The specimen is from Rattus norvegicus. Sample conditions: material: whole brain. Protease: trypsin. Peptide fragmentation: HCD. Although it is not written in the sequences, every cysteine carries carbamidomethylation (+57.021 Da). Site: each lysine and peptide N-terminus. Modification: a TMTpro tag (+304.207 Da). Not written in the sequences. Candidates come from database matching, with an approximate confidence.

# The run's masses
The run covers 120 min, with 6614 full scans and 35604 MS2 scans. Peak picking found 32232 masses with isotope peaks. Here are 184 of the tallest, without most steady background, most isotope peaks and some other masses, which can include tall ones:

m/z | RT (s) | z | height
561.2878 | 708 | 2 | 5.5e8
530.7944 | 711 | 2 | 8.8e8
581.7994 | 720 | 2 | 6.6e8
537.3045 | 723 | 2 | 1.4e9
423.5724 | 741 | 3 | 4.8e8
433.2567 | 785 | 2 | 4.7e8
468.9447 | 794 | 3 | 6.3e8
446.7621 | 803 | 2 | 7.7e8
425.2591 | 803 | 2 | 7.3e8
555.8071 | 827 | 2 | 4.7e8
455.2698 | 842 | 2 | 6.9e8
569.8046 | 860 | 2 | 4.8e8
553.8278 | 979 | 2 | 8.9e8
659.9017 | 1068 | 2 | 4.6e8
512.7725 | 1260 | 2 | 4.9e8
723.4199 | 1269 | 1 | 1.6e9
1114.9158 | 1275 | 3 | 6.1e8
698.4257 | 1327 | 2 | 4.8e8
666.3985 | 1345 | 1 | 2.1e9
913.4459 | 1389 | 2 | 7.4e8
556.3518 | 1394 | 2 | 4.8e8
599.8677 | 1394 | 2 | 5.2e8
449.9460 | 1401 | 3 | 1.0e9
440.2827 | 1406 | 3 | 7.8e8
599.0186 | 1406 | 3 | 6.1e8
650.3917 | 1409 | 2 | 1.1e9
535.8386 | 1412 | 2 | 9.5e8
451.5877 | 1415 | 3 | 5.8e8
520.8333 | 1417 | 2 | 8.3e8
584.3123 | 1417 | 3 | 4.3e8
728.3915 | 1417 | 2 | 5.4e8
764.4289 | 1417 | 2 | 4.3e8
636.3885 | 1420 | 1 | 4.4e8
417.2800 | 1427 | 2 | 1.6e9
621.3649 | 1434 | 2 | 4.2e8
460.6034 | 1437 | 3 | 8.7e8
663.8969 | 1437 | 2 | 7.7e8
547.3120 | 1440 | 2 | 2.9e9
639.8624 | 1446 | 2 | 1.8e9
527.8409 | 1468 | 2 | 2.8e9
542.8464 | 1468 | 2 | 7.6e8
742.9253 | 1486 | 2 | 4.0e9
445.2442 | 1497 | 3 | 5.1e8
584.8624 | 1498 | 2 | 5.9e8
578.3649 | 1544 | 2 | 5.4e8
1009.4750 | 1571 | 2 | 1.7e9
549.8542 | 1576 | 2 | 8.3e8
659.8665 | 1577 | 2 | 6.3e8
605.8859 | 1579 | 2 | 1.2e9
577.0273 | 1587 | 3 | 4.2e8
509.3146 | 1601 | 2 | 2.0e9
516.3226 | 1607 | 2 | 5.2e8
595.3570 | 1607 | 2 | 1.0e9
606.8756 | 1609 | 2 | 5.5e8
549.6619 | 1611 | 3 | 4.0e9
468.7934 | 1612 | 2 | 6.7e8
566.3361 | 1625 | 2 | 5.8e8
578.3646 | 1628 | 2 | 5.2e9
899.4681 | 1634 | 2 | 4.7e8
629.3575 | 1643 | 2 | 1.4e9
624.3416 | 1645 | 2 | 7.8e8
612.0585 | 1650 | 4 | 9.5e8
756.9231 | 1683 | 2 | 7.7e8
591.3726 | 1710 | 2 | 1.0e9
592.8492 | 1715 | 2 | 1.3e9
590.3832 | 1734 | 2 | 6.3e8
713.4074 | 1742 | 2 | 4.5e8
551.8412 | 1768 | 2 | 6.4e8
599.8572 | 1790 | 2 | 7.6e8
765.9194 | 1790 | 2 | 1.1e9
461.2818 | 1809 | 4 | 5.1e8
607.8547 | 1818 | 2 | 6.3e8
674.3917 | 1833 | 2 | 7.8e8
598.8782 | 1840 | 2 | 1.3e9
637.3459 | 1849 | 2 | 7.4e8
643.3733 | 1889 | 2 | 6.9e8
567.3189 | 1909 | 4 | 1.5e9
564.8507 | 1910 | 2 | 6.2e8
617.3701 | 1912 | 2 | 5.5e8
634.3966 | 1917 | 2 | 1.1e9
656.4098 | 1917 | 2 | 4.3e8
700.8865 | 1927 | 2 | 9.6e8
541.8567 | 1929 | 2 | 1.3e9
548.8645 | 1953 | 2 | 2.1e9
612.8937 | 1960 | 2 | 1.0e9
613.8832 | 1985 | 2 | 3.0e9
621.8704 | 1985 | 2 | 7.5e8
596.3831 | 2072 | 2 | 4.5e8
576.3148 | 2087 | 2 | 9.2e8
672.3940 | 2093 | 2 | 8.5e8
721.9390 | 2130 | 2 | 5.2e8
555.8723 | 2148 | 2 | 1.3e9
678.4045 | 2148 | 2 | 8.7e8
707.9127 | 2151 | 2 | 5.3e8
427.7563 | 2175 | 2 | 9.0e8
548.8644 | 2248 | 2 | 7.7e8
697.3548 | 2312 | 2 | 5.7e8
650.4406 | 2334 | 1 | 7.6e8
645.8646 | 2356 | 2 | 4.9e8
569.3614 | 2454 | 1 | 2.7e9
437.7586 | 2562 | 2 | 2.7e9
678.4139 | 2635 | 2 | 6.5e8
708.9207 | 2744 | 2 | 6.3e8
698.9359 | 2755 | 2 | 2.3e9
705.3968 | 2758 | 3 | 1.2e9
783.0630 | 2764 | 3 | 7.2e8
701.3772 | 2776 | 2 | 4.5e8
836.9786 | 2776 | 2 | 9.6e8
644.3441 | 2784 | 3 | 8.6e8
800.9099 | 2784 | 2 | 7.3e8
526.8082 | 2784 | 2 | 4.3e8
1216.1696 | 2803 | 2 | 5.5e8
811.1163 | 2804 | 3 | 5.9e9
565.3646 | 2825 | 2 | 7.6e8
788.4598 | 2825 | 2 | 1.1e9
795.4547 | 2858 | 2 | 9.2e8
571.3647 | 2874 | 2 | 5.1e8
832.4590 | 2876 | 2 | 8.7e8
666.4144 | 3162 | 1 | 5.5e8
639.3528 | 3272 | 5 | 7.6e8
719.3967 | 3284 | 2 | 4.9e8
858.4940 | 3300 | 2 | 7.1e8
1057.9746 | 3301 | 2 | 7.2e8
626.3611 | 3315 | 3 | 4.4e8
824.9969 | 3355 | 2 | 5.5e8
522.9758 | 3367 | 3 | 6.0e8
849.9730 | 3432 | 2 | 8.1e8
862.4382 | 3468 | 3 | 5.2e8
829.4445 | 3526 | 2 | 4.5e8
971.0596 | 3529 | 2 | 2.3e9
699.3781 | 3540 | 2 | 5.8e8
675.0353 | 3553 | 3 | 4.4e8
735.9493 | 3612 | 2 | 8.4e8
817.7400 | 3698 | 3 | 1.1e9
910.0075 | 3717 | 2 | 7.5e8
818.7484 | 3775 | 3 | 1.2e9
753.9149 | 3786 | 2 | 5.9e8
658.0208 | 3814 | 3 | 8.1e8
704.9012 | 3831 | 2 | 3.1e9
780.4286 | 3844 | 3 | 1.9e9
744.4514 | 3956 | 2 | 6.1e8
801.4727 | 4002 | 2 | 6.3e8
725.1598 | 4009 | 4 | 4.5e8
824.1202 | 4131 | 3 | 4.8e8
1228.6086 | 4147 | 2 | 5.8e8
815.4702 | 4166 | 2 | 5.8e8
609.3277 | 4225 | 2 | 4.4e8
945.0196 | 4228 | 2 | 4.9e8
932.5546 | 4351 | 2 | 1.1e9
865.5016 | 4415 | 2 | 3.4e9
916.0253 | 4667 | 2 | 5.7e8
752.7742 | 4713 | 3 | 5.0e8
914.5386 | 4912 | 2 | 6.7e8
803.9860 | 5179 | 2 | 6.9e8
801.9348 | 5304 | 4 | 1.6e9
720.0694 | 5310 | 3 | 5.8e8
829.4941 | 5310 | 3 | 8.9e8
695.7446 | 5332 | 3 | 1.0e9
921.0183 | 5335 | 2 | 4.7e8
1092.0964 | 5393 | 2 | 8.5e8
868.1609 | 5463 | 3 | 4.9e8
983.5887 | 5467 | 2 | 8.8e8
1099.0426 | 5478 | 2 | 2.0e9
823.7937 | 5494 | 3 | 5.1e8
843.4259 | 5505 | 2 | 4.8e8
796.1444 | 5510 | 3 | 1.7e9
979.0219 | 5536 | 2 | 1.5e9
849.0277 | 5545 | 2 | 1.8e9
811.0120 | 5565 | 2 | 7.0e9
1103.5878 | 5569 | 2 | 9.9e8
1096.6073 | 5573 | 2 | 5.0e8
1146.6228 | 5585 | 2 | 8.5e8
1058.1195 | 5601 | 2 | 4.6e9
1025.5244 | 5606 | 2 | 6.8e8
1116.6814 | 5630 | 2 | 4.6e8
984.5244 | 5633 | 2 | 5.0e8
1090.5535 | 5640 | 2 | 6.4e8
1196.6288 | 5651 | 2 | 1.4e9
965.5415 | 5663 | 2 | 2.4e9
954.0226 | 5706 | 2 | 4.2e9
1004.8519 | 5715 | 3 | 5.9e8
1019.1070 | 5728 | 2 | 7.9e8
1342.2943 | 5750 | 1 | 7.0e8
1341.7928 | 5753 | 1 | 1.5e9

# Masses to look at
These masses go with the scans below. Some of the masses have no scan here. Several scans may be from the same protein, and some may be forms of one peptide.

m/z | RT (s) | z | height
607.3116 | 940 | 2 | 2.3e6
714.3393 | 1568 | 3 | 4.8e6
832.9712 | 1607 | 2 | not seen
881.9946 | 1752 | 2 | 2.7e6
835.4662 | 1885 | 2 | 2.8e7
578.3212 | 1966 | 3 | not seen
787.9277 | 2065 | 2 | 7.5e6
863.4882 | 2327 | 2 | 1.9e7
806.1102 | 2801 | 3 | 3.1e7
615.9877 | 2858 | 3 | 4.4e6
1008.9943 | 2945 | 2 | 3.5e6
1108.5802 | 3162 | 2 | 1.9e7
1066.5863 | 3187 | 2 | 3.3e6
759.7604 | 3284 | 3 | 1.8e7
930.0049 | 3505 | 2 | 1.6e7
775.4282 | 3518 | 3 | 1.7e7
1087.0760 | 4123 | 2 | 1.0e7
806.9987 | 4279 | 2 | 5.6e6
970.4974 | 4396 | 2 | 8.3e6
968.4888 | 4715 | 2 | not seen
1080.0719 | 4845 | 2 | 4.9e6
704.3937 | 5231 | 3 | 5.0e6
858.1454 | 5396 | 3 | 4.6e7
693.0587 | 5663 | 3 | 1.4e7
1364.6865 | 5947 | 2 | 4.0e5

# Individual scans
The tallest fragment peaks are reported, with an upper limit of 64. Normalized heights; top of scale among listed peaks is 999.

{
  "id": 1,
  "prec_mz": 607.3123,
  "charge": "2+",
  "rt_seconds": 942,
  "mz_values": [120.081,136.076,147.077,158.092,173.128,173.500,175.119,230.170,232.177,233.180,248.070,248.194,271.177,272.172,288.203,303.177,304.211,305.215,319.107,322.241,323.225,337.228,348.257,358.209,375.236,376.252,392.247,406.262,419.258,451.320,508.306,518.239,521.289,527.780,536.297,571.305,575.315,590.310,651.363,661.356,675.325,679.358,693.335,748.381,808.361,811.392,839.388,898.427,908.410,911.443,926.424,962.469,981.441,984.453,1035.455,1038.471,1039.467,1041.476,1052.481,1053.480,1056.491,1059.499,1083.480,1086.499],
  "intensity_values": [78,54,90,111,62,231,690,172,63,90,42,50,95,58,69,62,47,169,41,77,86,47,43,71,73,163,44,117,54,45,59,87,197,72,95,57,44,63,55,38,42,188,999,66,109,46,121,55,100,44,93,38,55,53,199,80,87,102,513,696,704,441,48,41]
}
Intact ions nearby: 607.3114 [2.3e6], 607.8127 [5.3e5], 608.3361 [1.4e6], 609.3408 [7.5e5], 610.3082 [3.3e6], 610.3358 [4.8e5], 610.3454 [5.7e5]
Ion assignments: 175.12 [y1 +R] | 288.20 [y2 +L] | 375.24 [y3 +S] | 693.34 [y6 +SAC] | 808.36 [y7 +D] | 406.26 [b1 +T] | 521.29 [b2 +D] | 679.36 [b4 +SA] | 839.39 [b5 +C] | 926.42 [b6 +S] | 158.09 [y1-NH3] | 271.18 [y2-NH3] | 358.21 [y3-NH3] | 518.24 [y4-NH3] | 675.33 [y6-H2O] | 590.31 [b3-H2O] | 908.41 [b6-H2O] | 651.36 [a4] | 811.39 [a5] | 898.43 [a6] | 319.11 [int. SAC] | 305.22 [cleaved tag]
Plausible peptides:
1. TDSACSLR, probability 0.99
Protein: Spectrin repeat containing nuclear envelope protein 1 (Syne1, A0ABK0LEP2)

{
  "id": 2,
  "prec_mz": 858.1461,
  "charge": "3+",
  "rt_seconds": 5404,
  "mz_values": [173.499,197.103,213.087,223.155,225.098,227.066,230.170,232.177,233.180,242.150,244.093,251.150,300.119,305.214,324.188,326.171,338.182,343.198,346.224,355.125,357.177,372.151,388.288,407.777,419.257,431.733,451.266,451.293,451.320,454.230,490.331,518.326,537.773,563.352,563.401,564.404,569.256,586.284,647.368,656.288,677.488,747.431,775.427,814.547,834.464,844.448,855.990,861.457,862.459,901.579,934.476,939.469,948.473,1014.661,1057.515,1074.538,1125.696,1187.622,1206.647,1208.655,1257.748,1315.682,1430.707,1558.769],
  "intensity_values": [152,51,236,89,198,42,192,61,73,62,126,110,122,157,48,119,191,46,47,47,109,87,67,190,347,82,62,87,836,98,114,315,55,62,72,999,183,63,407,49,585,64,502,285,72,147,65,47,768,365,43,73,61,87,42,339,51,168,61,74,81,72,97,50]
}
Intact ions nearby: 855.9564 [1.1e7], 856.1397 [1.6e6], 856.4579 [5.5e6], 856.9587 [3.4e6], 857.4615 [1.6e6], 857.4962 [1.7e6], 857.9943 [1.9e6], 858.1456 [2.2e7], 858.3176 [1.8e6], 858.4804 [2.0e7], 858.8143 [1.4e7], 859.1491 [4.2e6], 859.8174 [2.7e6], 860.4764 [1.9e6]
Ion assignments: 451.32 [y1 +K] | 564.40 [y2 +L] | 677.49 [y3 +L] | 814.55 [y4 +H] | 407.78 [y4++] | 901.58 [y5 +S] | 451.29 [y5++] | 1014.66 [y6 +L] | 1257.75 [y8 +DQ] | 855.99 [y12++] | 419.26 [b1 +N] | 518.33 [b2 +V] | 647.37 [b3 +E] | 775.43 [b4 +Q] | 862.46 [b5 +S] | 1074.54 [b7 +PD] | 1187.62 [b8 +L] | 1315.68 [b9 +Q] | 1430.71 [b10 +D] | 1558.77 [b11 +Q] | 948.47 [b14++ +LSH] | 1125.70 [y7-NH3] | 563.35 [y7-NH3++] | 844.45 [b5-H2O] | 1057.52 [b7-NH3] | 939.47 [b14-H2O++] | 490.33 [a2] | 747.43 [a4] | 834.46 [a5] | 197.10 [int. SH-CO] | 213.09 [int. PD] | 223.16 [int. HL-CO] | 225.10 [int. SH] | 242.15 [int. LQ] | 244.09 [int. QD] | 251.15 [int. HL] | 300.12 [int. SPD] | 326.17 [int. PDL] | 338.18 [int. LSH] | 357.18 [int. VEQ] | 372.15 [int. QDQ] | 451.27 [int. LSHL] | 454.23 [int. PDLQ] | 569.26 [int. PDLQD] | 305.21 [cleaved tag]
Plausible peptides:
1. NVEQSPDLQDQLSHLLK, probability 0.99
Protein: BLOC-1-related complex subunit 7 (Borcs7, A6JHN6)

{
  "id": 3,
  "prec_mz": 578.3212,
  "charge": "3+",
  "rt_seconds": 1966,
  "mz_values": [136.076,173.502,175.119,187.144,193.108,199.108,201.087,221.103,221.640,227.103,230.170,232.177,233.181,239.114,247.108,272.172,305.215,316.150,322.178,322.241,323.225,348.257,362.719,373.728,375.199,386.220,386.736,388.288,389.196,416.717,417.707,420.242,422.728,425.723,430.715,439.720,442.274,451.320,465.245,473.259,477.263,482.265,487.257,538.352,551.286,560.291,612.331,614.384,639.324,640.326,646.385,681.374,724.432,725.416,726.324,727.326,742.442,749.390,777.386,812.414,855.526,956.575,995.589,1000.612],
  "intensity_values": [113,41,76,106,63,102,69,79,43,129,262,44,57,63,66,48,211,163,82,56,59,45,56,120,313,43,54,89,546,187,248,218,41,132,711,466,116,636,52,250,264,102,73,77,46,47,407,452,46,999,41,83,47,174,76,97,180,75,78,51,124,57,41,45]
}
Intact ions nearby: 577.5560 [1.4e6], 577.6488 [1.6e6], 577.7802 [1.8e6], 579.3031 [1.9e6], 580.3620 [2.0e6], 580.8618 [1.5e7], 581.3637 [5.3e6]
Ion assignments: 451.32 [y1 +K] | 614.38 [y2 +Y] | 742.44 [y3 +Q] | 855.53 [y4 +L] | 956.58 [y5 +T] | 420.24 [b1 +D] | 477.26 [b2 +G] | 640.33 [b3 +Y] | 777.39 [b4 +H] | 389.20 [b4++] | 439.72 [b5++ +T] | 560.29 [b7++ +LQ] | 724.43 [y3-H2O] | 725.42 [y3-NH3] | 430.72 [b5-H2O++] | 487.26 [b6-H2O++] | 551.29 [b7-H2O++] | 612.33 [a3] | 749.39 [a4] | 221.10 [int. HT-H2O] | 239.11 [int. HT] | 136.08 [imm. Y] | 305.22 [cleaved tag]
Plausible peptides:
1. DGYHTLQYK, probability 0.99
Protein: Disks large-associated protein 1 (Dlgap1, P97836)

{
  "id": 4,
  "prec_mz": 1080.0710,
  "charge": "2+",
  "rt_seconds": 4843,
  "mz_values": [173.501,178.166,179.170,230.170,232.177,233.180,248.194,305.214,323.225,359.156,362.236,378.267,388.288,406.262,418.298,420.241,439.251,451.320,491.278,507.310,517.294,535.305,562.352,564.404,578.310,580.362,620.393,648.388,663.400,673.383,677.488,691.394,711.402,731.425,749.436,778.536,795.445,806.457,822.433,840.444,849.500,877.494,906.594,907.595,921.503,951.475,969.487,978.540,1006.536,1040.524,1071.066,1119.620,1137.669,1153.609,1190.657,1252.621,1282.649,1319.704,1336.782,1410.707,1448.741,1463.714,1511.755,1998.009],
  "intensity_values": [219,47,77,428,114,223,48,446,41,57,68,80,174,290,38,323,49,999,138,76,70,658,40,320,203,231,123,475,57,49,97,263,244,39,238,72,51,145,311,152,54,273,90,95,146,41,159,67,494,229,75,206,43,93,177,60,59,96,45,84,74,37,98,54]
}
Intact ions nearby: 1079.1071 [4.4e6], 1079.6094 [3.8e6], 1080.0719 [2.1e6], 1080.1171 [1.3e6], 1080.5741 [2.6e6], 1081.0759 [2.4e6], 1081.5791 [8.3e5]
Ion assignments: 451.32 [y1 +K] | 580.36 [y2 +E] | 711.40 [y3 +M] | 840.44 [y4 +E] | 969.49 [y5 +E] | 1040.52 [y6 +A] | 1153.61 [y7 +I] | 1282.65 [y8 +E] | 1410.71 [y10 +GA] | 1511.76 [y11 +T] | 406.26 [b1 +T] | 535.31 [b2 +E] | 648.39 [b3 +I] | 749.44 [b4 +T] | 806.46 [b5 +G] | 877.49 [b6 +A] | 1006.54 [b7 +E] | 1119.62 [b8 +I] | 1190.66 [b9 +A] | 1319.70 [b10 +E] | 1448.74 [b11 +E] | 562.35 [y2-H2O] | 822.43 [y4-H2O] | 951.48 [y5-H2O] | 517.29 [b2-H2O] | 731.43 [b4-H2O] | 378.27 [a1] | 507.31 [a2] | 620.39 [a3] | 849.50 [a6] | 978.54 [a7] | 1071.07 [parent-H2O++] | 359.16 [int. TGAE] | 305.21 [cleaved tag]
Plausible peptides:
1. TEITGAEIAEEMEK, probability 0.99
Protein: Arf-GAP with SH3 domain, ANK repeat and PH domain-containing protein 1 (Asap1, Q1AAU6)
Another precursor seems to contribute: DASLMVTNDGATILK, charge 2, m/z 1079.10; its peaks: 491.28 [b2] | 564.40 [y2] | 578.31 [b3] | 677.49 [y3] | 691.39 [b4] | 778.54 [y4] | 906.59 [y6] | 921.50 [b6]

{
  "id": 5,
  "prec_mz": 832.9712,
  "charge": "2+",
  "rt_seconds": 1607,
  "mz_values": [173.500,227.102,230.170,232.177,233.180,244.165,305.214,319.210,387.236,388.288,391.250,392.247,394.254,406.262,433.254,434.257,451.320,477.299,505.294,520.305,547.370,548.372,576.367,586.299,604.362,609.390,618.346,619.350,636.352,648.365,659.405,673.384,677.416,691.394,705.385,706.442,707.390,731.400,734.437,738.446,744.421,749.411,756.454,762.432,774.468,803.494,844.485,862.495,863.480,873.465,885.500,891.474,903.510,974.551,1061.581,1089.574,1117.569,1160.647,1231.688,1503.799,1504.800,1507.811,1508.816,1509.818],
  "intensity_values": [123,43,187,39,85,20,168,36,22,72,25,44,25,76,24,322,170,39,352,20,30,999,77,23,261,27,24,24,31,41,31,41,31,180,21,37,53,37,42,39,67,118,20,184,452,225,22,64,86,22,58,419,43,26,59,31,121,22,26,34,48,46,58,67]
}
Ion assignments: 451.32 [y1 +K] | 548.37 [y2 +P] | 677.42 [y3 +E] | 774.47 [y4 +P] | 903.51 [y5 +E] | 974.55 [y6 +A] | 1061.58 [y7 +S] | 1160.65 [y8 +V] | 1231.69 [y9 +A] | 434.26 [b1 +E] | 505.29 [b2 +A] | 604.36 [b3 +V] | 691.39 [b4 +S] | 762.43 [b5 +A] | 891.47 [b6 +E] | 1117.57 [b8 +PE] | 659.41 [y3-H2O] | 756.45 [y4-H2O] | 885.50 [y5-H2O] | 673.38 [b4-H2O] | 744.42 [b5-H2O] | 873.47 [b6-H2O] | 406.26 [a1] | 477.30 [a2] | 576.37 [a3] | 734.44 [a5] | 863.48 [a6] | 1089.57 [a8] | 227.10 [int. EP] | 305.21 [cleaved tag]
Plausible peptides:
1. EAVSAEPEPK, probability 0.99
Protein: ubiquitinyl hydrolase 1 (Otud4, A0ABK0LA32)

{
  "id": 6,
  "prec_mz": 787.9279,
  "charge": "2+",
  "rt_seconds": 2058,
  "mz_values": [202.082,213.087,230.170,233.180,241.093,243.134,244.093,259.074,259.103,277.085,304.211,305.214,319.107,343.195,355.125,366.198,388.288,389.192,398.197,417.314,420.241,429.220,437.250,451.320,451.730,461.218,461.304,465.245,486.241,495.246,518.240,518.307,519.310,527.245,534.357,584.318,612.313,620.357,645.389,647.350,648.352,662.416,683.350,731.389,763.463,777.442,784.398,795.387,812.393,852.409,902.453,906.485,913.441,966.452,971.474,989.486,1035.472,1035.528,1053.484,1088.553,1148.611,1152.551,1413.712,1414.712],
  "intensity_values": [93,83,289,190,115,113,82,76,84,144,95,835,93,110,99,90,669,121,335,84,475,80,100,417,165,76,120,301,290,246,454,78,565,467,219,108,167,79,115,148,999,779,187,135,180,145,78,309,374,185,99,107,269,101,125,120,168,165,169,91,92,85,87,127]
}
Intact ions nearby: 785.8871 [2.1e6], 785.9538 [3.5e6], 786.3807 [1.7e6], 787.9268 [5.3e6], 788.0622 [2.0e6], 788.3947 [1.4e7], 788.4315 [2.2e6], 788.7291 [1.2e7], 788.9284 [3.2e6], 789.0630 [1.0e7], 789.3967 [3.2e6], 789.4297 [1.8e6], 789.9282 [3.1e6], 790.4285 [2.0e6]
Ion assignments: 451.32 [y1 +K] | 662.42 [y3 +PN] | 763.46 [y4 +T] | 465.25 [b1 +C] | 612.31 [b2 +F] | 683.35 [b3 +A] | 812.39 [b4 +E] | 913.44 [b5 +T] | 645.39 [y3-NH3] | 437.25 [a1] | 584.32 [a2] | 784.40 [a4] | 305.21 [cleaved tag]
Plausible peptides:
1. CFAETPNK, probability 0.99
Protein: 116 kDa U5 small nuclear ribonucleoprotein component (Eftud2, F1LM66)

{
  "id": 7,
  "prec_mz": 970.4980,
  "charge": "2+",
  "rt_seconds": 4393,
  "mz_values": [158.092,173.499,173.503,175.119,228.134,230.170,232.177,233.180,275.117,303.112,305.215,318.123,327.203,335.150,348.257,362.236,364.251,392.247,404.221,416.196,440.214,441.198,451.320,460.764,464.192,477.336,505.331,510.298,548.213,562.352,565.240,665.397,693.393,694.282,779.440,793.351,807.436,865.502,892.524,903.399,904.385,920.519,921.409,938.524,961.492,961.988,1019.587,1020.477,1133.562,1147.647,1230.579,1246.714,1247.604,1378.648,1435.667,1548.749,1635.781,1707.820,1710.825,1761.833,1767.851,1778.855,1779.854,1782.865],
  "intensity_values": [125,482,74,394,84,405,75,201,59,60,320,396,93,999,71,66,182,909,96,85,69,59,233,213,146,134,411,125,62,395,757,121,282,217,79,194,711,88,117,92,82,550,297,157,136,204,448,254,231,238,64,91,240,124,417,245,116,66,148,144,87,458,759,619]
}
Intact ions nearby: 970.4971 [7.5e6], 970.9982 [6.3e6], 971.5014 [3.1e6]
Ion assignments: 175.12 [y1 +R] | 335.15 [y2 +C] | 464.19 [y3 +E] | 565.24 [y4 +T] | 694.28 [y5 +E] | 793.35 [y6 +V] | 921.41 [y7 +Q] | 1020.48 [y8 +V] | 1133.56 [y9 +L] | 1247.60 [y10 +N] | 1378.65 [y11 +M] | 1435.67 [y12 +G] | 1548.75 [y13 +L] | 392.25 [b1 +S] | 505.33 [b2 +L] | 562.35 [b3 +G] | 693.39 [b4 +M] | 807.44 [b5 +N] | 920.52 [b6 +L] | 1019.59 [b7 +V] | 1147.65 [b8 +Q] | 1246.71 [b9 +V] | 158.09 [y1-NH3] | 318.12 [y2-NH3] | 548.21 [y4-NH3] | 903.40 [y7-H2O] | 904.39 [y7-NH3] | 1230.58 [y10-NH3] | 364.25 [a1] | 477.34 [a2] | 665.40 [a4] | 779.44 [a5] | 892.52 [a6] | 961.49 [parent-H2O++] | 961.99 [parent-NH3++] | 228.13 [int. NL] | 303.11 [int. GMN] | 327.20 [int. NLV] | 416.20 [int. LGMN] | 305.22 [cleaved tag]
Plausible peptides:
1. SLGMNLVQVETECR, probability 0.99
Protein: Coiled-coil domain-containing protein 22 (Ccdc22, P86182)

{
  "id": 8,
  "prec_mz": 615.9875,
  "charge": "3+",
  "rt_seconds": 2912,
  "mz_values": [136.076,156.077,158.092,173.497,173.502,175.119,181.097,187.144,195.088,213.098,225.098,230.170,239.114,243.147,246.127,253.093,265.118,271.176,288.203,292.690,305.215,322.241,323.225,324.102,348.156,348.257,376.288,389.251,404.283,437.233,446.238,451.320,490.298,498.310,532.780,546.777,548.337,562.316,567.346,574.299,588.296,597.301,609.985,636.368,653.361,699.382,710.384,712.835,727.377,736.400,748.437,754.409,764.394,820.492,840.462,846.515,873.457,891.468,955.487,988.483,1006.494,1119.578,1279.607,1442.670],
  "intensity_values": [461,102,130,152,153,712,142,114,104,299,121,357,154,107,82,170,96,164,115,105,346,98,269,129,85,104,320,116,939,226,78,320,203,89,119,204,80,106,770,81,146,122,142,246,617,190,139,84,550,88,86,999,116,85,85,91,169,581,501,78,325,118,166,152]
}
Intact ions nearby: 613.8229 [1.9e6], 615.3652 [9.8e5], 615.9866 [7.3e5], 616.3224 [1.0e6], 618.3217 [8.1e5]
Ion assignments: 175.12 [y1 +R] | 288.20 [y2 +I] | 389.25 [y3 +T] | 490.30 [y4 +T] | 653.36 [y5 +Y] | 754.41 [y6 +T] | 891.47 [y7 +H] | 446.24 [y7++] | 1006.49 [y8 +D] | 1119.58 [y9 +I] | 1279.61 [y10 +C] | 1442.67 [y11 +Y] | 404.28 [b1 +V] | 567.35 [b2 +Y] | 727.38 [b3 +C] | 840.46 [b4 +I] | 955.49 [b5 +D] | 546.78 [b6++ +H] | 597.30 [b7++ +T] | 158.09 [y1-NH3] | 271.18 [y2-NH3] | 736.40 [y6-H2O] | 873.46 [y7-H2O] | 437.23 [y7-H2O++] | 988.48 [y8-H2O] | 712.84 [y11-H2O++] | 588.30 [b7-H2O++] | 376.29 [a1] | 699.38 [a3] | 609.99 [parent-H2O+++] | 225.10 [int. DH-CO] | 239.11 [int. HT] | 253.09 [int. DH] | 265.12 [int. TY] | 324.10 [int. YC] | 136.08 [imm. Y] | 305.22 [cleaved tag]
Plausible peptides:
1. VYCIDHTYTTIR, probability 0.99
Protein: Rap guanine nucleotide exchange factor 4 (Rapgef4, D3KR63)

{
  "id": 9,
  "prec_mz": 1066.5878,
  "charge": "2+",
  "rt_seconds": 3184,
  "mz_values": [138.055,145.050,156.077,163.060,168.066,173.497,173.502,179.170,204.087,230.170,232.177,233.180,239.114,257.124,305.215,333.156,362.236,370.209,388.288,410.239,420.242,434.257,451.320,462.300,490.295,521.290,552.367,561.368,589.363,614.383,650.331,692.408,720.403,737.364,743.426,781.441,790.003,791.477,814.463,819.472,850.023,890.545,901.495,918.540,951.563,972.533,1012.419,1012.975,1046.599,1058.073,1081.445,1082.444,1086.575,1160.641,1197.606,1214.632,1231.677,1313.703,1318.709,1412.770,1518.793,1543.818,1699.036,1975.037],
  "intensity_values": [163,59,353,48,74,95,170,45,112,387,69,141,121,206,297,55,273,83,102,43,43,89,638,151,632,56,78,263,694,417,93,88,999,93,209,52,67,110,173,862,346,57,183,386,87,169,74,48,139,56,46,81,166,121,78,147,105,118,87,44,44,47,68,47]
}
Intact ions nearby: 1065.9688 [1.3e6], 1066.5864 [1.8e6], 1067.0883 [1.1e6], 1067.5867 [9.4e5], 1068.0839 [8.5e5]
Ion assignments: 451.32 [y1 +K] | 614.38 [y2 +Y] | 743.43 [y3 +E] | 814.46 [y4 +A] | 901.50 [y5 +S] | 972.53 [y6 +A] | 1086.58 [y7 +N] | 1214.63 [y8 +Q] | 1313.70 [y9 +V] | 1412.77 [y10 +V] | 1543.82 [y11 +M] | 362.24 [b1 +G] | 490.30 [b2 +Q] | 589.36 [b3 +V] | 720.40 [b4 +M] | 819.47 [b5 +V] | 918.54 [b6 +V] | 1046.60 [b7 +Q] | 1160.64 [b8 +N] | 1231.68 [b9 +A] | 1318.71 [b10 +S] | 1518.79 [b12 +AE] | 1197.61 [y8-NH3] | 462.30 [a2] | 561.37 [a3] | 692.41 [a4] | 791.48 [a5] | 890.55 [a6] | 1058.07 [parent-NH3++] | 305.22 [cleaved tag]
Plausible peptides:
1. GQVMVVQNASAEYK, probability 0.99
Protein: Protein piccolo (Pclo, Q9JKS6)

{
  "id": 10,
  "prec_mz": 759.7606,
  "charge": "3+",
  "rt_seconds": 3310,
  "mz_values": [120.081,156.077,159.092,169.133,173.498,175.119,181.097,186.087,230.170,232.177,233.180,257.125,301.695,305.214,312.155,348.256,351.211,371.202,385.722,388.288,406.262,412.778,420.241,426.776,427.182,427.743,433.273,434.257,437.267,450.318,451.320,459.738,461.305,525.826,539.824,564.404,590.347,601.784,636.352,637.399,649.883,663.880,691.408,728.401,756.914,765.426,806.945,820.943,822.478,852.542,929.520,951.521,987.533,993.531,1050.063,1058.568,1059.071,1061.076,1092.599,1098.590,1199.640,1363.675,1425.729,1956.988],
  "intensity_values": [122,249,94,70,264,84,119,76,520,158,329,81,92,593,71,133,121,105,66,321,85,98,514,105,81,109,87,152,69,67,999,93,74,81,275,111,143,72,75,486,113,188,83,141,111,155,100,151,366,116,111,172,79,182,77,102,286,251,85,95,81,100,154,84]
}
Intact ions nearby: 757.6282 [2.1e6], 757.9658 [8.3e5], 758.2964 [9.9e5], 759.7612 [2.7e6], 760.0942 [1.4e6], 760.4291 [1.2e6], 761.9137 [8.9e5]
Ion assignments: 451.32 [y1 +K] | 637.40 [y2 +W] | 822.48 [y4 +GQ] | 951.52 [y5 +E] | 1098.59 [y6 +F] | 1199.64 [y7 +T] | 1425.73 [y9 +PE] | 929.52 [y10++ +K] | 420.24 [b1 +D] | 852.54 [b2 +K] | 426.78 [b2++] | 539.82 [b4++ +PE] | 590.35 [b5++ +T] | 663.88 [b6++ +F] | 728.40 [b7++ +E] | 756.91 [b8++ +G] | 820.94 [b9++ +Q] | 186.09 [int. GQ] | 120.08 [imm. F] | 159.09 [imm. W] | 305.21 [cleaved tag]
Plausible peptides:
1. DKPETFEGQWK, probability 0.99
Protein: Methylsterol monooxygenase 1 (Msmo1, O35532)

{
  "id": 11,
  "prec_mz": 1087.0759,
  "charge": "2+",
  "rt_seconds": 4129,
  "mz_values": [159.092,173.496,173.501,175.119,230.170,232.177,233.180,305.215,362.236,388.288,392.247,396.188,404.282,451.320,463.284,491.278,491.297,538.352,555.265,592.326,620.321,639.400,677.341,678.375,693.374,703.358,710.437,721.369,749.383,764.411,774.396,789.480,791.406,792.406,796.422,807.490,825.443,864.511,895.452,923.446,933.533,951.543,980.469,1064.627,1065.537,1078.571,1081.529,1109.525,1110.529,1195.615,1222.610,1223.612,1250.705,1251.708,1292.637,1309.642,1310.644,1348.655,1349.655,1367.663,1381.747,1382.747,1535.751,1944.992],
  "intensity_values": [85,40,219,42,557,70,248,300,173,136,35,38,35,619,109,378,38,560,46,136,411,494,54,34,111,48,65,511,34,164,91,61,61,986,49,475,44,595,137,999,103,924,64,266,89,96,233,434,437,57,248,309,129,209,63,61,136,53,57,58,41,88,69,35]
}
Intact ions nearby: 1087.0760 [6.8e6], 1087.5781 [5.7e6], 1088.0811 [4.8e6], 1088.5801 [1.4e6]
Ion assignments: 451.32 [y1 +K] | 538.35 [y2 +S] | 639.40 [y3 +T] | 710.44 [y4 +A] | 807.49 [y5 +P] | 864.51 [y6 +G] | 951.54 [y7 +S] | 1064.63 [y8 +I] | 1250.71 [y9 +W] | 1381.75 [y10 +M] | 362.24 [b1 +G] | 491.28 [b2 +E] | 620.32 [b3 +E] | 721.37 [b4 +T] | 792.41 [b5 +A] | 923.45 [b6 +M] | 1109.53 [b7 +W] | 1222.61 [b8 +I] | 1309.64 [b9 +S] | 789.48 [y5-H2O] | 933.53 [y7-H2O] | 703.36 [b4-H2O] | 774.40 [b5-H2O] | 1348.66 [b10-H2O] | 463.28 [a2] | 592.33 [a3] | 693.37 [a4] | 764.41 [a5] | 895.45 [a6] | 1081.53 [a7] | 1078.57 [parent-NH3++] | 159.09 [imm. W] | 305.22 [cleaved tag] | 1110.53 [b7 isotope] | 1223.61 [b8 isotope] | 1349.66 [b10-H2O isotope]
Plausible peptides:
1. GEETAMWISGPATSK, probability 0.99
Protein: cAMP and cAMP-inhibited cGMP 3',5'-cyclic phosphodiesterase 10A (Pde10a, Q9QYJ6)

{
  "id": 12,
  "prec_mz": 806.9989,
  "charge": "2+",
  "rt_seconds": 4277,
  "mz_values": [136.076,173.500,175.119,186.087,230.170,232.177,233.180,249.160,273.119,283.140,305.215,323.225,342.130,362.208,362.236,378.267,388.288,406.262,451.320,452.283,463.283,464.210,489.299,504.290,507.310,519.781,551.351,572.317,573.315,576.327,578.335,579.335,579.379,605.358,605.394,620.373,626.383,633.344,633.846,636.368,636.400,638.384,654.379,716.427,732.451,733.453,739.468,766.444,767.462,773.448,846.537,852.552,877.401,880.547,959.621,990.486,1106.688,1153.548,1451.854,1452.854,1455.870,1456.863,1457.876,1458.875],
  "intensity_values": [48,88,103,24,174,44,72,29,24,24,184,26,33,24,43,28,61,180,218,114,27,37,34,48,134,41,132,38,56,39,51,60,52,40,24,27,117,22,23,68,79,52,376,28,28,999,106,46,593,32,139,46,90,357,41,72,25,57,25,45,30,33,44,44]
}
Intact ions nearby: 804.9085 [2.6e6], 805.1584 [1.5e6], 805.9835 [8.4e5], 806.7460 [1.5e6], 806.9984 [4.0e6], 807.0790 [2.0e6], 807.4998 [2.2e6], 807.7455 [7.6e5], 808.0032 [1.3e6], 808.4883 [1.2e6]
Ion assignments: 451.32 [y1 +K] | 579.38 [y2 +Q] | 636.40 [y3 +G] | 733.45 [y4 +P] | 846.54 [y5 +L] | 959.62 [y6 +L] | 1106.69 [y7 +F] | 406.26 [b1 +T] | 507.31 [b2 +T] | 654.38 [b3 +F] | 767.46 [b4 +L] | 880.55 [b5 +L] | 716.43 [y4-NH3] | 489.30 [b2-H2O] | 636.37 [b3-H2O] | 378.27 [a1] | 626.38 [a3] | 739.47 [a4] | 852.55 [a5] | 186.09 [int. GQ] | 283.14 [int. PGQ] | 362.21 [int. TFL] | 305.22 [cleaved tag]
Plausible peptides:
1. TTFLLPGQK, probability 0.99
Protein: Rho guanine nucleotide exchange factor 10-like protein (Arhgef10l, M0RBM9)

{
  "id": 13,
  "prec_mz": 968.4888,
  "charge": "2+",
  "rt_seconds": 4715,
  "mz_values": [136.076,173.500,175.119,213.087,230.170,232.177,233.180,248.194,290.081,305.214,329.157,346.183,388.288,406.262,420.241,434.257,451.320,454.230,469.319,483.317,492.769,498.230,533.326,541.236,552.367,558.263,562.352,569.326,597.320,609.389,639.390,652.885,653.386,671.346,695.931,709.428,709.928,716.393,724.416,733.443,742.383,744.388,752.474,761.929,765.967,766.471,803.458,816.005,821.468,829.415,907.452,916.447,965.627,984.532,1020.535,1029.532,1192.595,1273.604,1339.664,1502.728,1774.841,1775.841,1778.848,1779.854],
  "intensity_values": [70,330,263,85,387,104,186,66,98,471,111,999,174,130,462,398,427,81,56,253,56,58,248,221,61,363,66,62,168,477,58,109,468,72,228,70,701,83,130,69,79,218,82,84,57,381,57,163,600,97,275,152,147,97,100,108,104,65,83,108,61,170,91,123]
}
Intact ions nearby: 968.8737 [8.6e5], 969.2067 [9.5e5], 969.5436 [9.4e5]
Ion assignments: 175.12 [y1 +R] | 346.18 [y3 +NG] | 558.26 [y5 +PD] | 671.35 [y6 +I] | 742.38 [y7 +A] | 829.42 [y8 +S] | 916.45 [y9 +S] | 1029.53 [y10 +I] | 1192.60 [y11 +Y] | 1339.66 [y12 +F] | 1502.73 [y13 +Y] | 434.26 [b1 +E] | 597.32 [b2 +Y] | 744.39 [b3 +F] | 907.45 [b4 +Y] | 1020.54 [b5 +I] | 329.16 [y3-NH3] | 541.24 [y5-NH3] | 406.26 [a1] | 569.33 [a2] | 716.39 [a3] | 136.08 [imm. Y] | 305.21 [cleaved tag]
Plausible peptides:
1. EYFYISSAIPDNGR, probability 0.99
Protein: Ephrin-A5 (Efna5, P97605)
Another precursor seems to contribute: DIKPENLLVCEYPDGTK, charge 3, m/z 968.54; its peaks: 451.32 [y1] | 533.33 [b2] | 552.37 [y2] | 609.39 [y3] | 724.42 [y4] | 821.47 [y5] | 965.63 [b3] | 984.53 [y6] | 1273.60 [y8]

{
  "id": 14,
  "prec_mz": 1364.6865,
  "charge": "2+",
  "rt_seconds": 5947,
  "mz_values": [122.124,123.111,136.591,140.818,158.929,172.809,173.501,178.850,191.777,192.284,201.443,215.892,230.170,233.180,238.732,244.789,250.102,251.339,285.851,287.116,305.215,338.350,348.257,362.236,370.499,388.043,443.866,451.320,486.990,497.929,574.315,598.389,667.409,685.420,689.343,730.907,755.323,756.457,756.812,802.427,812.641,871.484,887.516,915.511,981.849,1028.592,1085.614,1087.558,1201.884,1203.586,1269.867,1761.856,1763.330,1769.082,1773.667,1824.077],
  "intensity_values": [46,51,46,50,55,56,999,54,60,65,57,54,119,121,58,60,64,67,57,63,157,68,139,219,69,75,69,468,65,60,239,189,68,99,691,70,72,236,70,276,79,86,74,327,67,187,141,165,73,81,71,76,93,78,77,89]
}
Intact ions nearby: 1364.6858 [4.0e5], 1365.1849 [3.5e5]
Ion assignments: 451.32 [y1 +K] | 598.39 [y2 +F] | 685.42 [y3 +S] | 756.46 [y4 +A] | 871.48 [y5 +D] | 1087.56 [y7 +TD] | 362.24 [b1 +G] | 574.32 [b3 +PD] | 689.34 [b4 +D] | 802.43 [b5 +L] | 915.51 [b6 +L] | 1028.59 [b7 +L] | 1085.61 [b8 +G] | 667.41 [y3-H2O] | 887.52 [a6] | 305.22 [cleaved tag]
Plausible peptides:
1. GPDDLLLGMFYDTDDASFK, probability 0.99
Protein: CD302 antigen (Cd302, Q5FVR3)

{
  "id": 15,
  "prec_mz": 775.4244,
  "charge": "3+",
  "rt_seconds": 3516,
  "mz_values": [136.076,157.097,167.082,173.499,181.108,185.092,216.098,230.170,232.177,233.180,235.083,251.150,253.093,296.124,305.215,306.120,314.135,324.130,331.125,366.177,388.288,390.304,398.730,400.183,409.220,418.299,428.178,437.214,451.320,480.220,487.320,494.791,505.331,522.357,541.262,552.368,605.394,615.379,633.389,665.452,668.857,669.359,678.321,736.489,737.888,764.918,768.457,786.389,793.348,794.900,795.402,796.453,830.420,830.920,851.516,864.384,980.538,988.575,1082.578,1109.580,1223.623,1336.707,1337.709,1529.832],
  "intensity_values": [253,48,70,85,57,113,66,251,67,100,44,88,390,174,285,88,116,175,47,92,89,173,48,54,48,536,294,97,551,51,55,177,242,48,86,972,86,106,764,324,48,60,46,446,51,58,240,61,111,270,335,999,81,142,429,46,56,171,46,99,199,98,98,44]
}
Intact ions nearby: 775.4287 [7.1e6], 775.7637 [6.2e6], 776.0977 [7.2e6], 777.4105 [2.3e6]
Ion assignments: 451.32 [y1 +K] | 552.37 [y2 +T] | 665.45 [y3 +I] | 736.49 [y4 +A] | 851.52 [y5 +D] | 988.58 [y6 +H] | 494.79 [y6++] | 764.92 [y11++] | 418.30 [b1 +L] | 505.33 [b2 +S] | 633.39 [b3 +Q] | 796.45 [b4 +Y] | 980.54 [b6 +PS] | 1109.58 [b7 +E] | 1223.62 [b8 +N] | 1336.71 [b9 +L] | 794.90 [b11++ +HD] | 830.42 [b12++ +A] | 487.32 [b2-H2O] | 615.38 [b3-H2O] | 786.39 [b11-NH3++] | 390.30 [a1] | 605.39 [a3] | 768.46 [a4] | 157.10 [int. PS-CO] | 167.08 [int. PS-H2O] | 185.09 [int. PS] | 216.10 [int. SQ] | 251.15 [int. LH] | 253.09 [int. HD] | 296.12 [int. PSE-H2O] | 314.14 [int. PSE] | 324.13 [int. HDA] | 331.13 [int. SEN] | 366.18 [int. LHD] | 428.18 [int. PSEN] | 437.21 [int. LHDA] | 480.22 [int. NLHD] | 541.26 [int. PSENL] | 678.32 [int. PSENLH] | 136.08 [imm. Y] | 305.22 [cleaved tag] | 795.40 [b11++ isotope] | 830.92 [b12++ isotope] | 1337.71 [b9 isotope]
Plausible peptides:
1. LSQYPSENLHDAITK, probability 0.90
Protein: von Willebrand factor A domain-containing protein 8 (Vwa8, A0A0G2K3W1)

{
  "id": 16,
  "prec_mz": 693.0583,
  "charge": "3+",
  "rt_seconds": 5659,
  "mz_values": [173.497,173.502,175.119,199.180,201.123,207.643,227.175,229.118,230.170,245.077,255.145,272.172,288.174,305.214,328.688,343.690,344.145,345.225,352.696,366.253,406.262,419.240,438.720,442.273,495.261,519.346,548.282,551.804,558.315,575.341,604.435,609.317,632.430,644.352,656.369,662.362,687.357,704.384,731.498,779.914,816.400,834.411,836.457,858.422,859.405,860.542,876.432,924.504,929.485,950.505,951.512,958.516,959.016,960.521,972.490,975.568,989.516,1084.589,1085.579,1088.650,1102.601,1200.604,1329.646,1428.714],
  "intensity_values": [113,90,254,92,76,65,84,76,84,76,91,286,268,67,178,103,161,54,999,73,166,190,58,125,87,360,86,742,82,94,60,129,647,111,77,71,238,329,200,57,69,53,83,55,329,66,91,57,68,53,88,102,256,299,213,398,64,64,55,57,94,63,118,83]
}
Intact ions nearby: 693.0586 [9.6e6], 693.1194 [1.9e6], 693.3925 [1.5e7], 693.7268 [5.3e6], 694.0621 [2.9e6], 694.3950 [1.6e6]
Ion assignments: 175.12 [y1 +R] | 272.17 [y2 +P] | 419.24 [y3 +F] | 575.34 [y4 +R] | 288.17 [y4++] | 704.38 [y5 +E] | 352.70 [y5++] | 876.43 [y7 +GD] | 438.72 [y7++] | 989.52 [y8 +L] | 495.26 [y8++] | 1102.60 [y9 +I] | 551.80 [y9++] | 609.32 [y10++ +D] | 779.91 [y13++ +LVE] | 836.46 [y14++ +L] | 406.26 [b1 +T] | 519.35 [b2 +L] | 632.43 [b3 +L] | 731.50 [b4 +V] | 860.54 [b5 +E] | 975.57 [b6 +D] | 1088.65 [b7 +I] | 255.15 [y2-NH3] | 558.32 [y4-NH3] | 687.36 [y5-NH3] | 343.69 [y5-H2O++] | 858.42 [y7-H2O] | 859.41 [y7-NH3] | 972.49 [y8-NH3] | 1084.59 [y9-H2O] | 1085.58 [y9-NH3] | 1200.60 [y10-NH3] | 1329.65 [y11-NH3] | 1428.71 [y12-NH3] | 604.44 [a3] | 199.18 [int. LL-CO] | 201.12 [int. VE-CO] | 227.18 [int. LL] | 229.12 [int. VE] | 245.08 [int. ED] | 344.15 [int. VED] | 305.21 [cleaved tag]
Plausible peptides:
1. TLLVEDILGDERFPR, probability 0.99
Protein: cAMP and cAMP-inhibited cGMP 3',5'-cyclic phosphodiesterase 10A (Pde10a, Q9QYJ6)

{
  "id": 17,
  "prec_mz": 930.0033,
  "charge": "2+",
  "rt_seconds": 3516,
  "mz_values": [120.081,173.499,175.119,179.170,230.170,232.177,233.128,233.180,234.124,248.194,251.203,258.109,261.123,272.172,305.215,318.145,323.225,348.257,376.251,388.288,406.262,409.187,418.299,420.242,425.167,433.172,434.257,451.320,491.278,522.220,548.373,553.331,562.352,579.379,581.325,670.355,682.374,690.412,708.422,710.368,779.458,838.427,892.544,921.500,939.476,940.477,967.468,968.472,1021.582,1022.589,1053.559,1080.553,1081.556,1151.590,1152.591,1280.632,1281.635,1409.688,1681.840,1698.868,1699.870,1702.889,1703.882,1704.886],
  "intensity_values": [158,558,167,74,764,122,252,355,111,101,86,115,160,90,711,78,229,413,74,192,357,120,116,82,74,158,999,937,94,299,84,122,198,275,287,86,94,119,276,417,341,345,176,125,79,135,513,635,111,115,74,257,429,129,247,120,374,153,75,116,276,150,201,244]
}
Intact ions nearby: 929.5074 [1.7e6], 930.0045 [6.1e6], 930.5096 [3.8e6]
Ion assignments: 451.32 [y1 +K] | 579.38 [y2 +Q] | 708.42 [y3 +E] | 779.46 [y4 +A] | 892.54 [y5 +L] | 1021.58 [y6 +E] | 434.26 [b1 +E] | 581.33 [b2 +F] | 710.37 [b3 +E] | 838.43 [b4 +Q] | 967.47 [b5 +E] | 1080.55 [b6 +L] | 1151.59 [b7 +A] | 1280.63 [b8 +E] | 562.35 [y2-NH3] | 690.41 [y3-H2O] | 406.26 [a1] | 553.33 [a2] | 682.37 [a3] | 939.48 [a5] | 921.50 [parent-NH3++] | 258.11 [int. EQ] | 120.08 [imm. F] | 305.22 [cleaved tag] | 1022.59 [y6 isotope]
Plausible peptides:
1. EFEQELAEQK, probability 0.99
Protein: Spectrin repeat containing nuclear envelope protein 1 (Syne1, A0ABK0LEP2)

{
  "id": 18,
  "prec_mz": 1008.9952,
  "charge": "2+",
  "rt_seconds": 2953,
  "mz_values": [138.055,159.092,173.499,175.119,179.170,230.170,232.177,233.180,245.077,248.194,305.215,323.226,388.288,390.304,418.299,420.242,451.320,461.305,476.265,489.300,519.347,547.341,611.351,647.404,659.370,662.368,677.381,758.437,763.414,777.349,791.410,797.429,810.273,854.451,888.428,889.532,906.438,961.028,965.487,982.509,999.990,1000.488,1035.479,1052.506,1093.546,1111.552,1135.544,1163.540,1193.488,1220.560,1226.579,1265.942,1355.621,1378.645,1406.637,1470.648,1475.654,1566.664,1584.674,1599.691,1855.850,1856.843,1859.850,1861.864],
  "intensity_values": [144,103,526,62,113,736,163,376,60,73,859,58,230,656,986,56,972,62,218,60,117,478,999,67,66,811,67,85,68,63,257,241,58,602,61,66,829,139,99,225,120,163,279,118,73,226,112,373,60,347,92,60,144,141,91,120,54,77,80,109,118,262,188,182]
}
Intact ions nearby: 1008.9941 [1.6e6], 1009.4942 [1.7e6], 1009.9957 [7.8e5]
Ion assignments: 451.32 [y1 +K] | 611.35 [y2 +C] | 797.43 [y3 +W] | 854.45 [y4 +G] | 982.51 [y5 +Q] | 1111.55 [y6 +E] | 1226.58 [y7 +D] | 1355.62 [y8 +E] | 1470.65 [y9 +D] | 1599.69 [y10 +E] | 418.30 [b1 +I] | 547.34 [b2 +E] | 662.37 [b3 +D] | 791.41 [b4 +E] | 906.44 [b5 +D] | 1035.48 [b6 +E] | 1163.54 [b7 +Q] | 1220.56 [b8 +G] | 1406.64 [b9 +W] | 1566.66 [b10 +C] | 965.49 [y5-NH3] | 1093.55 [y6-H2O] | 888.43 [b5-H2O] | 390.30 [a1] | 519.35 [a2] | 763.41 [a4] | 1135.54 [a7] | 1378.65 [a9] | 999.99 [parent-H2O++] | 1000.49 [parent-NH3++] | 245.08 [int. ED] | 159.09 [imm. W] | 305.22 [cleaved tag]
Plausible peptides:
1. IEDEDEQGWCK, probability 0.99
Protein: Protein kinase C and casein kinase substrate in neurons 2 protein (Pacsin2, Q9QY17)

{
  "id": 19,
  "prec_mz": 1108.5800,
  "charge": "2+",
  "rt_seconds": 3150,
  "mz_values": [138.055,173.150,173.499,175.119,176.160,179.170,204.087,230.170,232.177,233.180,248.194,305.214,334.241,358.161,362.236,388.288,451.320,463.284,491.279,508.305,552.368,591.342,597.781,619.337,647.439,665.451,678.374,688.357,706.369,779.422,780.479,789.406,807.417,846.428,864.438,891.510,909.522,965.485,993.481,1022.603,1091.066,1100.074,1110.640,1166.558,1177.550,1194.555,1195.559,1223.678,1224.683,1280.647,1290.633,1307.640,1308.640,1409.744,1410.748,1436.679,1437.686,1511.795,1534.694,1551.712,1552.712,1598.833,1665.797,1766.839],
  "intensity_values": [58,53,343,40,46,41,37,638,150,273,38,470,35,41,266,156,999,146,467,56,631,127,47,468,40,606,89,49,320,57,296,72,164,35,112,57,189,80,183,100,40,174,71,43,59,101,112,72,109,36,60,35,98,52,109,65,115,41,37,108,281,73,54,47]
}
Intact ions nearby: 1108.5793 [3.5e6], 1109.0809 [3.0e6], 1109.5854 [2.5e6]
Ion assignments: 451.32 [y1 +K] | 552.37 [y2 +T] | 665.45 [y3 +L] | 780.48 [y4 +D] | 909.52 [y5 +E] | 1022.60 [y6 +L] | 1223.68 [y8 +NS] | 1409.74 [y10 +GE] | 362.24 [b1 +G] | 491.28 [b2 +E] | 619.34 [b3 +Q] | 706.37 [b4 +S] | 807.42 [b5 +T] | 864.44 [b6 +G] | 993.48 [b7 +E] | 1194.56 [b9 +NS] | 1307.64 [b10 +L] | 1436.68 [b11 +E] | 1551.71 [b12 +D] | 647.44 [y3-H2O] | 891.51 [y5-H2O] | 688.36 [b4-H2O] | 789.41 [b5-H2O] | 846.43 [b6-H2O] | 1534.69 [b12-NH3] | 334.24 [a1] | 463.28 [a2] | 591.34 [a3] | 678.37 [a4] | 779.42 [a5] | 965.49 [a7] | 1166.56 [a9] | 1100.07 [parent-NH3++] | 358.16 [int. LED] | 305.21 [cleaved tag] | 1195.56 [b9 isotope] | 1224.68 [y8 isotope]
Plausible peptides:
1. GEQSTGENSLEDLTK, probability 0.99
Protein: Arf-GAP with SH3 domain, ANK repeat and PH domain-containing protein 1 (Asap1, Q1AAU6)

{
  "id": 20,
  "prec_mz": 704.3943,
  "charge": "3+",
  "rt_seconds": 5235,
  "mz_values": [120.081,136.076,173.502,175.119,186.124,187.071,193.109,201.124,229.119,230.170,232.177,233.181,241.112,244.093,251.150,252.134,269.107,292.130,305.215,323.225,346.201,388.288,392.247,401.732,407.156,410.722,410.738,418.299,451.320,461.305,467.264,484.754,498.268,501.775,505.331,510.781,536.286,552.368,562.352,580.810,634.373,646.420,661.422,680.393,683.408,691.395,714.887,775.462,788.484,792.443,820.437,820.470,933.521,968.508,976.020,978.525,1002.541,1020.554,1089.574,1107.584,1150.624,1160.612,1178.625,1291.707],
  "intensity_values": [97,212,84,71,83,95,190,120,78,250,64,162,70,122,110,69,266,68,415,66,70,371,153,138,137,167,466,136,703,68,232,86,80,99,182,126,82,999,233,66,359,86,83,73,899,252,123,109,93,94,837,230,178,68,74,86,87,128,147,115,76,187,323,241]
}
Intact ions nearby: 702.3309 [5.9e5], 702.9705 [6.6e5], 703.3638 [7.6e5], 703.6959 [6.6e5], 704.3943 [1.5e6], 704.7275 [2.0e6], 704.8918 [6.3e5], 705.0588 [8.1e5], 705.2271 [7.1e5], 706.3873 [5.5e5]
Ion assignments: 451.32 [y1 +K] | 552.37 [y2 +T] | 683.41 [y3 +M] | 820.47 [y4 +H] | 410.74 [y4++] | 536.29 [y12+++] | 392.25 [b1 +S] | 505.33 [b2 +I] | 634.37 [b3 +E] | 691.40 [b4 +G] | 820.44 [b5 +E] | 933.52 [b6 +L] | 1020.55 [b7 +S] | 1107.58 [b8 +S] | 1178.63 [b9 +A] | 1291.71 [b10 +I] | 714.89 [b11++ +H] | 401.73 [y4-H2O++] | 1002.54 [b7-H2O] | 1089.57 [b8-H2O] | 1160.61 [b9-H2O] | 792.44 [a5] | 1150.62 [a9] | 187.07 [int. EG] | 201.12 [int. LS] | 241.11 [int. HM-CO] | 251.15 [int. IH] | 269.11 [int. HM] | 305.22 [cleaved tag]
Plausible peptides:
1. SIEGELSSAIHMTK, probability 0.99
Protein: Bridge-like lipid transfer protein family member 3A (Bltp3a, A0A8I5ZTR4)

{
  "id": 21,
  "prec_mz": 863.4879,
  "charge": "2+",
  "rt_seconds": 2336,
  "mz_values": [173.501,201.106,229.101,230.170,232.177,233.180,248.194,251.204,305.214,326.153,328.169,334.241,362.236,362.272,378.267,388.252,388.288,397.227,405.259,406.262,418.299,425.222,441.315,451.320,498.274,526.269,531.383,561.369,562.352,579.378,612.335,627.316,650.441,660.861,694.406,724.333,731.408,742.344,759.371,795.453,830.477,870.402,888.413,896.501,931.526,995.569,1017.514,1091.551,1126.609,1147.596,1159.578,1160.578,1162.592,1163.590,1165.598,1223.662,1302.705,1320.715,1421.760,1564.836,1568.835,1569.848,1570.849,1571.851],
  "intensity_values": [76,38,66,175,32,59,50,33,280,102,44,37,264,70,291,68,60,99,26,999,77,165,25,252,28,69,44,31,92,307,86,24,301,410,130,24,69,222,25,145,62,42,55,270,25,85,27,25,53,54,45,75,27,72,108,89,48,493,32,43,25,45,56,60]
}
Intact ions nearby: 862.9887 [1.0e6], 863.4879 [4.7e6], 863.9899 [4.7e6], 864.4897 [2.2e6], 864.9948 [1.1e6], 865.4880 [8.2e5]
Ion assignments: 451.32 [y1 +K] | 579.38 [y2 +Q] | 694.41 [y3 +D] | 795.45 [y4 +T] | 896.50 [y5 +T] | 995.57 [y6 +V] | 1126.61 [y7 +M] | 1223.66 [y8 +P] | 612.34 [y8++] | 1320.72 [y9 +P] | 660.86 [y9++] | 406.26 [b1 +T] | 731.41 [b4 +PPM] | 830.48 [b5 +V] | 931.53 [b6 +T] | 1147.60 [b8 +TD] | 561.37 [y2-H2O] | 562.35 [y2-NH3] | 1302.71 [y9-H2O] | 378.27 [a1] | 201.11 [int. PM-CO] | 229.10 [int. PM] | 326.15 [int. PPM] | 328.17 [int. PMV] | 425.22 [int. PPMV] | 526.27 [int. PPMVT] | 627.32 [int. PPMVTT] | 305.21 [cleaved tag]
Plausible peptides:
1. TPPMVTTDQK, probability 0.99
Protein: Protein piccolo (Pclo, Q9JKS6)

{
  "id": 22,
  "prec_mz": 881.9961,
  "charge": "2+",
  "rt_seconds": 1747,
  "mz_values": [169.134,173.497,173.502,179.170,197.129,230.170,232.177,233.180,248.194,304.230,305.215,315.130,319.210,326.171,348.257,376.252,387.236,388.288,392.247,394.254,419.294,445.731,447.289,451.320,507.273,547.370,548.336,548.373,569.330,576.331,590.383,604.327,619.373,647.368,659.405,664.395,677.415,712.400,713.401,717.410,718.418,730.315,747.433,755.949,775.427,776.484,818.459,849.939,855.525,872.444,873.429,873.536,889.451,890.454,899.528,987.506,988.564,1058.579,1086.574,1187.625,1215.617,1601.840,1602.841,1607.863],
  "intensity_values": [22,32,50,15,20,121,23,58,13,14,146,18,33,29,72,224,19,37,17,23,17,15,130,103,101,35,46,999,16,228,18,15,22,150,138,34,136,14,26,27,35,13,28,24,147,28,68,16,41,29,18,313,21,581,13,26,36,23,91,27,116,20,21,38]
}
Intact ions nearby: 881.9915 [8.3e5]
Ion assignments: 451.32 [y1 +K] | 548.37 [y2 +P] | 677.42 [y3 +E] | 776.48 [y4 +V] | 873.54 [y5 +P] | 988.56 [y6 +D] | 376.25 [b1 +A] | 447.29 [b2 +A] | 576.33 [b3 +E] | 647.37 [b4 +A] | 775.43 [b5 +Q] | 890.45 [b6 +D] | 987.51 [b7 +P] | 1086.57 [b8 +V] | 1215.62 [b9 +E] | 659.41 [y3-H2O] | 855.53 [y5-H2O] | 872.44 [b6-H2O] | 873.43 [b6-NH3] | 348.26 [a1] | 419.29 [a2] | 548.34 [a3] | 619.37 [a4] | 747.43 [a5] | 1058.58 [a8] | 1187.63 [a9] | 169.13 [int. PV-CO] | 197.13 [int. PV] | 315.13 [int. AQD] | 326.17 [int. PVE] | 305.22 [cleaved tag]
Plausible peptides:
1. AAEAQDPVEPK, probability 0.99
Protein: G/T mismatch-specific thymine DNA glycosylase (Tdg, A0A096MK32)

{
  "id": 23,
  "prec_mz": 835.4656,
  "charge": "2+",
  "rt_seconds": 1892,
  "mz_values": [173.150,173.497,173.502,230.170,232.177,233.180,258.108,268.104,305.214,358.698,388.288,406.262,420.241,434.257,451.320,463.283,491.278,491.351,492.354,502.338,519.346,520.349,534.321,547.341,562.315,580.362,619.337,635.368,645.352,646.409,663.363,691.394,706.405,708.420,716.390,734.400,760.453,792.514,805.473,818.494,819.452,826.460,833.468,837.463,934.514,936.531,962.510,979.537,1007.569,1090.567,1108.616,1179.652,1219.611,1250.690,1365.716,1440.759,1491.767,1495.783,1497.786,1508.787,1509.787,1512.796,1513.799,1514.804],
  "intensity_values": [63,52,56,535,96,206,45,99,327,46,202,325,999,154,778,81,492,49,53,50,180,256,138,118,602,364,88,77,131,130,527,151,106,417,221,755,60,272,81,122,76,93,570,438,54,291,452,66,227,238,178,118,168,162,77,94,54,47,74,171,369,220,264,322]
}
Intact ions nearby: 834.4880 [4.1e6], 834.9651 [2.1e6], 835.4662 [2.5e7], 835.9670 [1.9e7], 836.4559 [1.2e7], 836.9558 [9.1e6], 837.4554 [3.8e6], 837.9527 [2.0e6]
Ion assignments: 451.32 [y1 +K] | 580.36 [y2 +E] | 708.42 [y3 +Q] | 837.46 [y4 +E] | 936.53 [y5 +V] | 1007.57 [y6 +A] | 1108.62 [y7 +T] | 1179.65 [y8 +A] | 1250.69 [y9 +A] | 420.24 [b1 +D] | 491.28 [b2 +A] | 562.32 [b3 +A] | 663.36 [b4 +T] | 734.40 [b5 +A] | 833.47 [b6 +V] | 962.51 [b7 +E] | 1090.57 [b8 +Q] | 1219.61 [b9 +E] | 691.39 [y3-NH3] | 819.45 [y4-H2O] | 645.35 [b4-H2O] | 716.39 [b5-H2O] | 463.28 [a2] | 534.32 [a3] | 635.37 [a4] | 706.41 [a5] | 805.47 [a6] | 934.51 [a7] | 826.46 [parent-H2O++] | 258.11 [int. EQ] | 305.21 [cleaved tag]
Plausible peptides:
1. DAATAVEQEK, probability 0.99
Protein: BAG cochaperone 2 (Bag2, A0ABK0LSR0)

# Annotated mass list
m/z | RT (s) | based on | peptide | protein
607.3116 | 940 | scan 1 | TDSACSLR | Syne1
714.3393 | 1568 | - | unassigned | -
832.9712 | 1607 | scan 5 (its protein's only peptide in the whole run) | EAVSAEPEPK | Otud4 (rests on one peptide)
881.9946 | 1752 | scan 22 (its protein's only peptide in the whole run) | AAEAQDPVEPK | Tdg (rests on one peptide)
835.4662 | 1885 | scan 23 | DAATAVEQEK | Bag2
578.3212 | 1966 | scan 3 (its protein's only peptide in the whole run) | DGYHTLQYK | Dlgap1 (rests on one peptide)
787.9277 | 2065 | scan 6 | CFAETPNK | Eftud2
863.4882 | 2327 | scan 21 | TPPMVTTDQK | Pclo
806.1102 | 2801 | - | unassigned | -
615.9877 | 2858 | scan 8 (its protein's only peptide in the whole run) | VYCIDHTYTTIR | Rapgef4 (rests on one peptide)
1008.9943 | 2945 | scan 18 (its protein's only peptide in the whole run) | IEDEDEQGWCK | Pacsin2 (rests on one peptide)
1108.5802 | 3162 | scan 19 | GEQSTGENSLEDLTK | Asap1
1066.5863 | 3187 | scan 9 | GQVMVVQNASAEYK | Pclo
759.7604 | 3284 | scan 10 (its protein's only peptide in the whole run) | DKPETFEGQWK | Msmo1 (rests on one peptide)
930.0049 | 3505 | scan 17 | EFEQELAEQK | Syne1
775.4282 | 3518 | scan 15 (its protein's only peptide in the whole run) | LSQYPSENLHDAITK | Vwa8 (rests on one peptide)
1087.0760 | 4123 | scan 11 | GEETAMWISGPATSK | Pde10a
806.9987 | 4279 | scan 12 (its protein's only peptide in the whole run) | TTFLLPGQK | Arhgef10l (rests on one peptide)
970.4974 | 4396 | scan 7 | SLGMNLVQVETECR | Ccdc22
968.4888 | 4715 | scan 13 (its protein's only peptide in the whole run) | EYFYISSAIPDNGR | Efna5 (rests on one peptide)
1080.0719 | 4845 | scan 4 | TEITGAEIAEEMEK | Asap1
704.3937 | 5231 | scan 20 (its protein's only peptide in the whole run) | SIEGELSSAIHMTK | Bltp3a (rests on one peptide)
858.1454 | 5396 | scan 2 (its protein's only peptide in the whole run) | NVEQSPDLQDQLSHLLK | Borcs7 (rests on one peptide)
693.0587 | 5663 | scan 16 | TLLVEDILGDERFPR | Pde10a
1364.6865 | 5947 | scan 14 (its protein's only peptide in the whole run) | GPDDLLLGMFYDTDDASFK | Cd302 (rests on one peptide)

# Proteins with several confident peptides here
- Scans 1 and 17: 2 peptides of Spectrin repeat containing nuclear envelope protein 1 (Syne1, A0ABK0LEP2). These scans cover residues 6239-6248 and 8075-8082 of its 8820 residues.
- Scans 4 and 19: 2 peptides of Arf-GAP with SH3 domain, ANK repeat and PH domain-containing protein 1 (Asap1, Q1AAU6). These scans cover residues 196-209 and 437-451 of its 1144 residues.
- Scans 9 and 21: 2 peptides of Protein piccolo (Pclo, Q9JKS6). These scans cover residues 1133-1142 and 4686-4699 of its 5085 residues.
- Scans 11 and 16: 2 peptides of cAMP and cAMP-inhibited cGMP 3',5'-cyclic phosphodiesterase 10A (Pde10a, Q9QYJ6). These scans cover residues 171-185 and 768-782 of its 794 residues.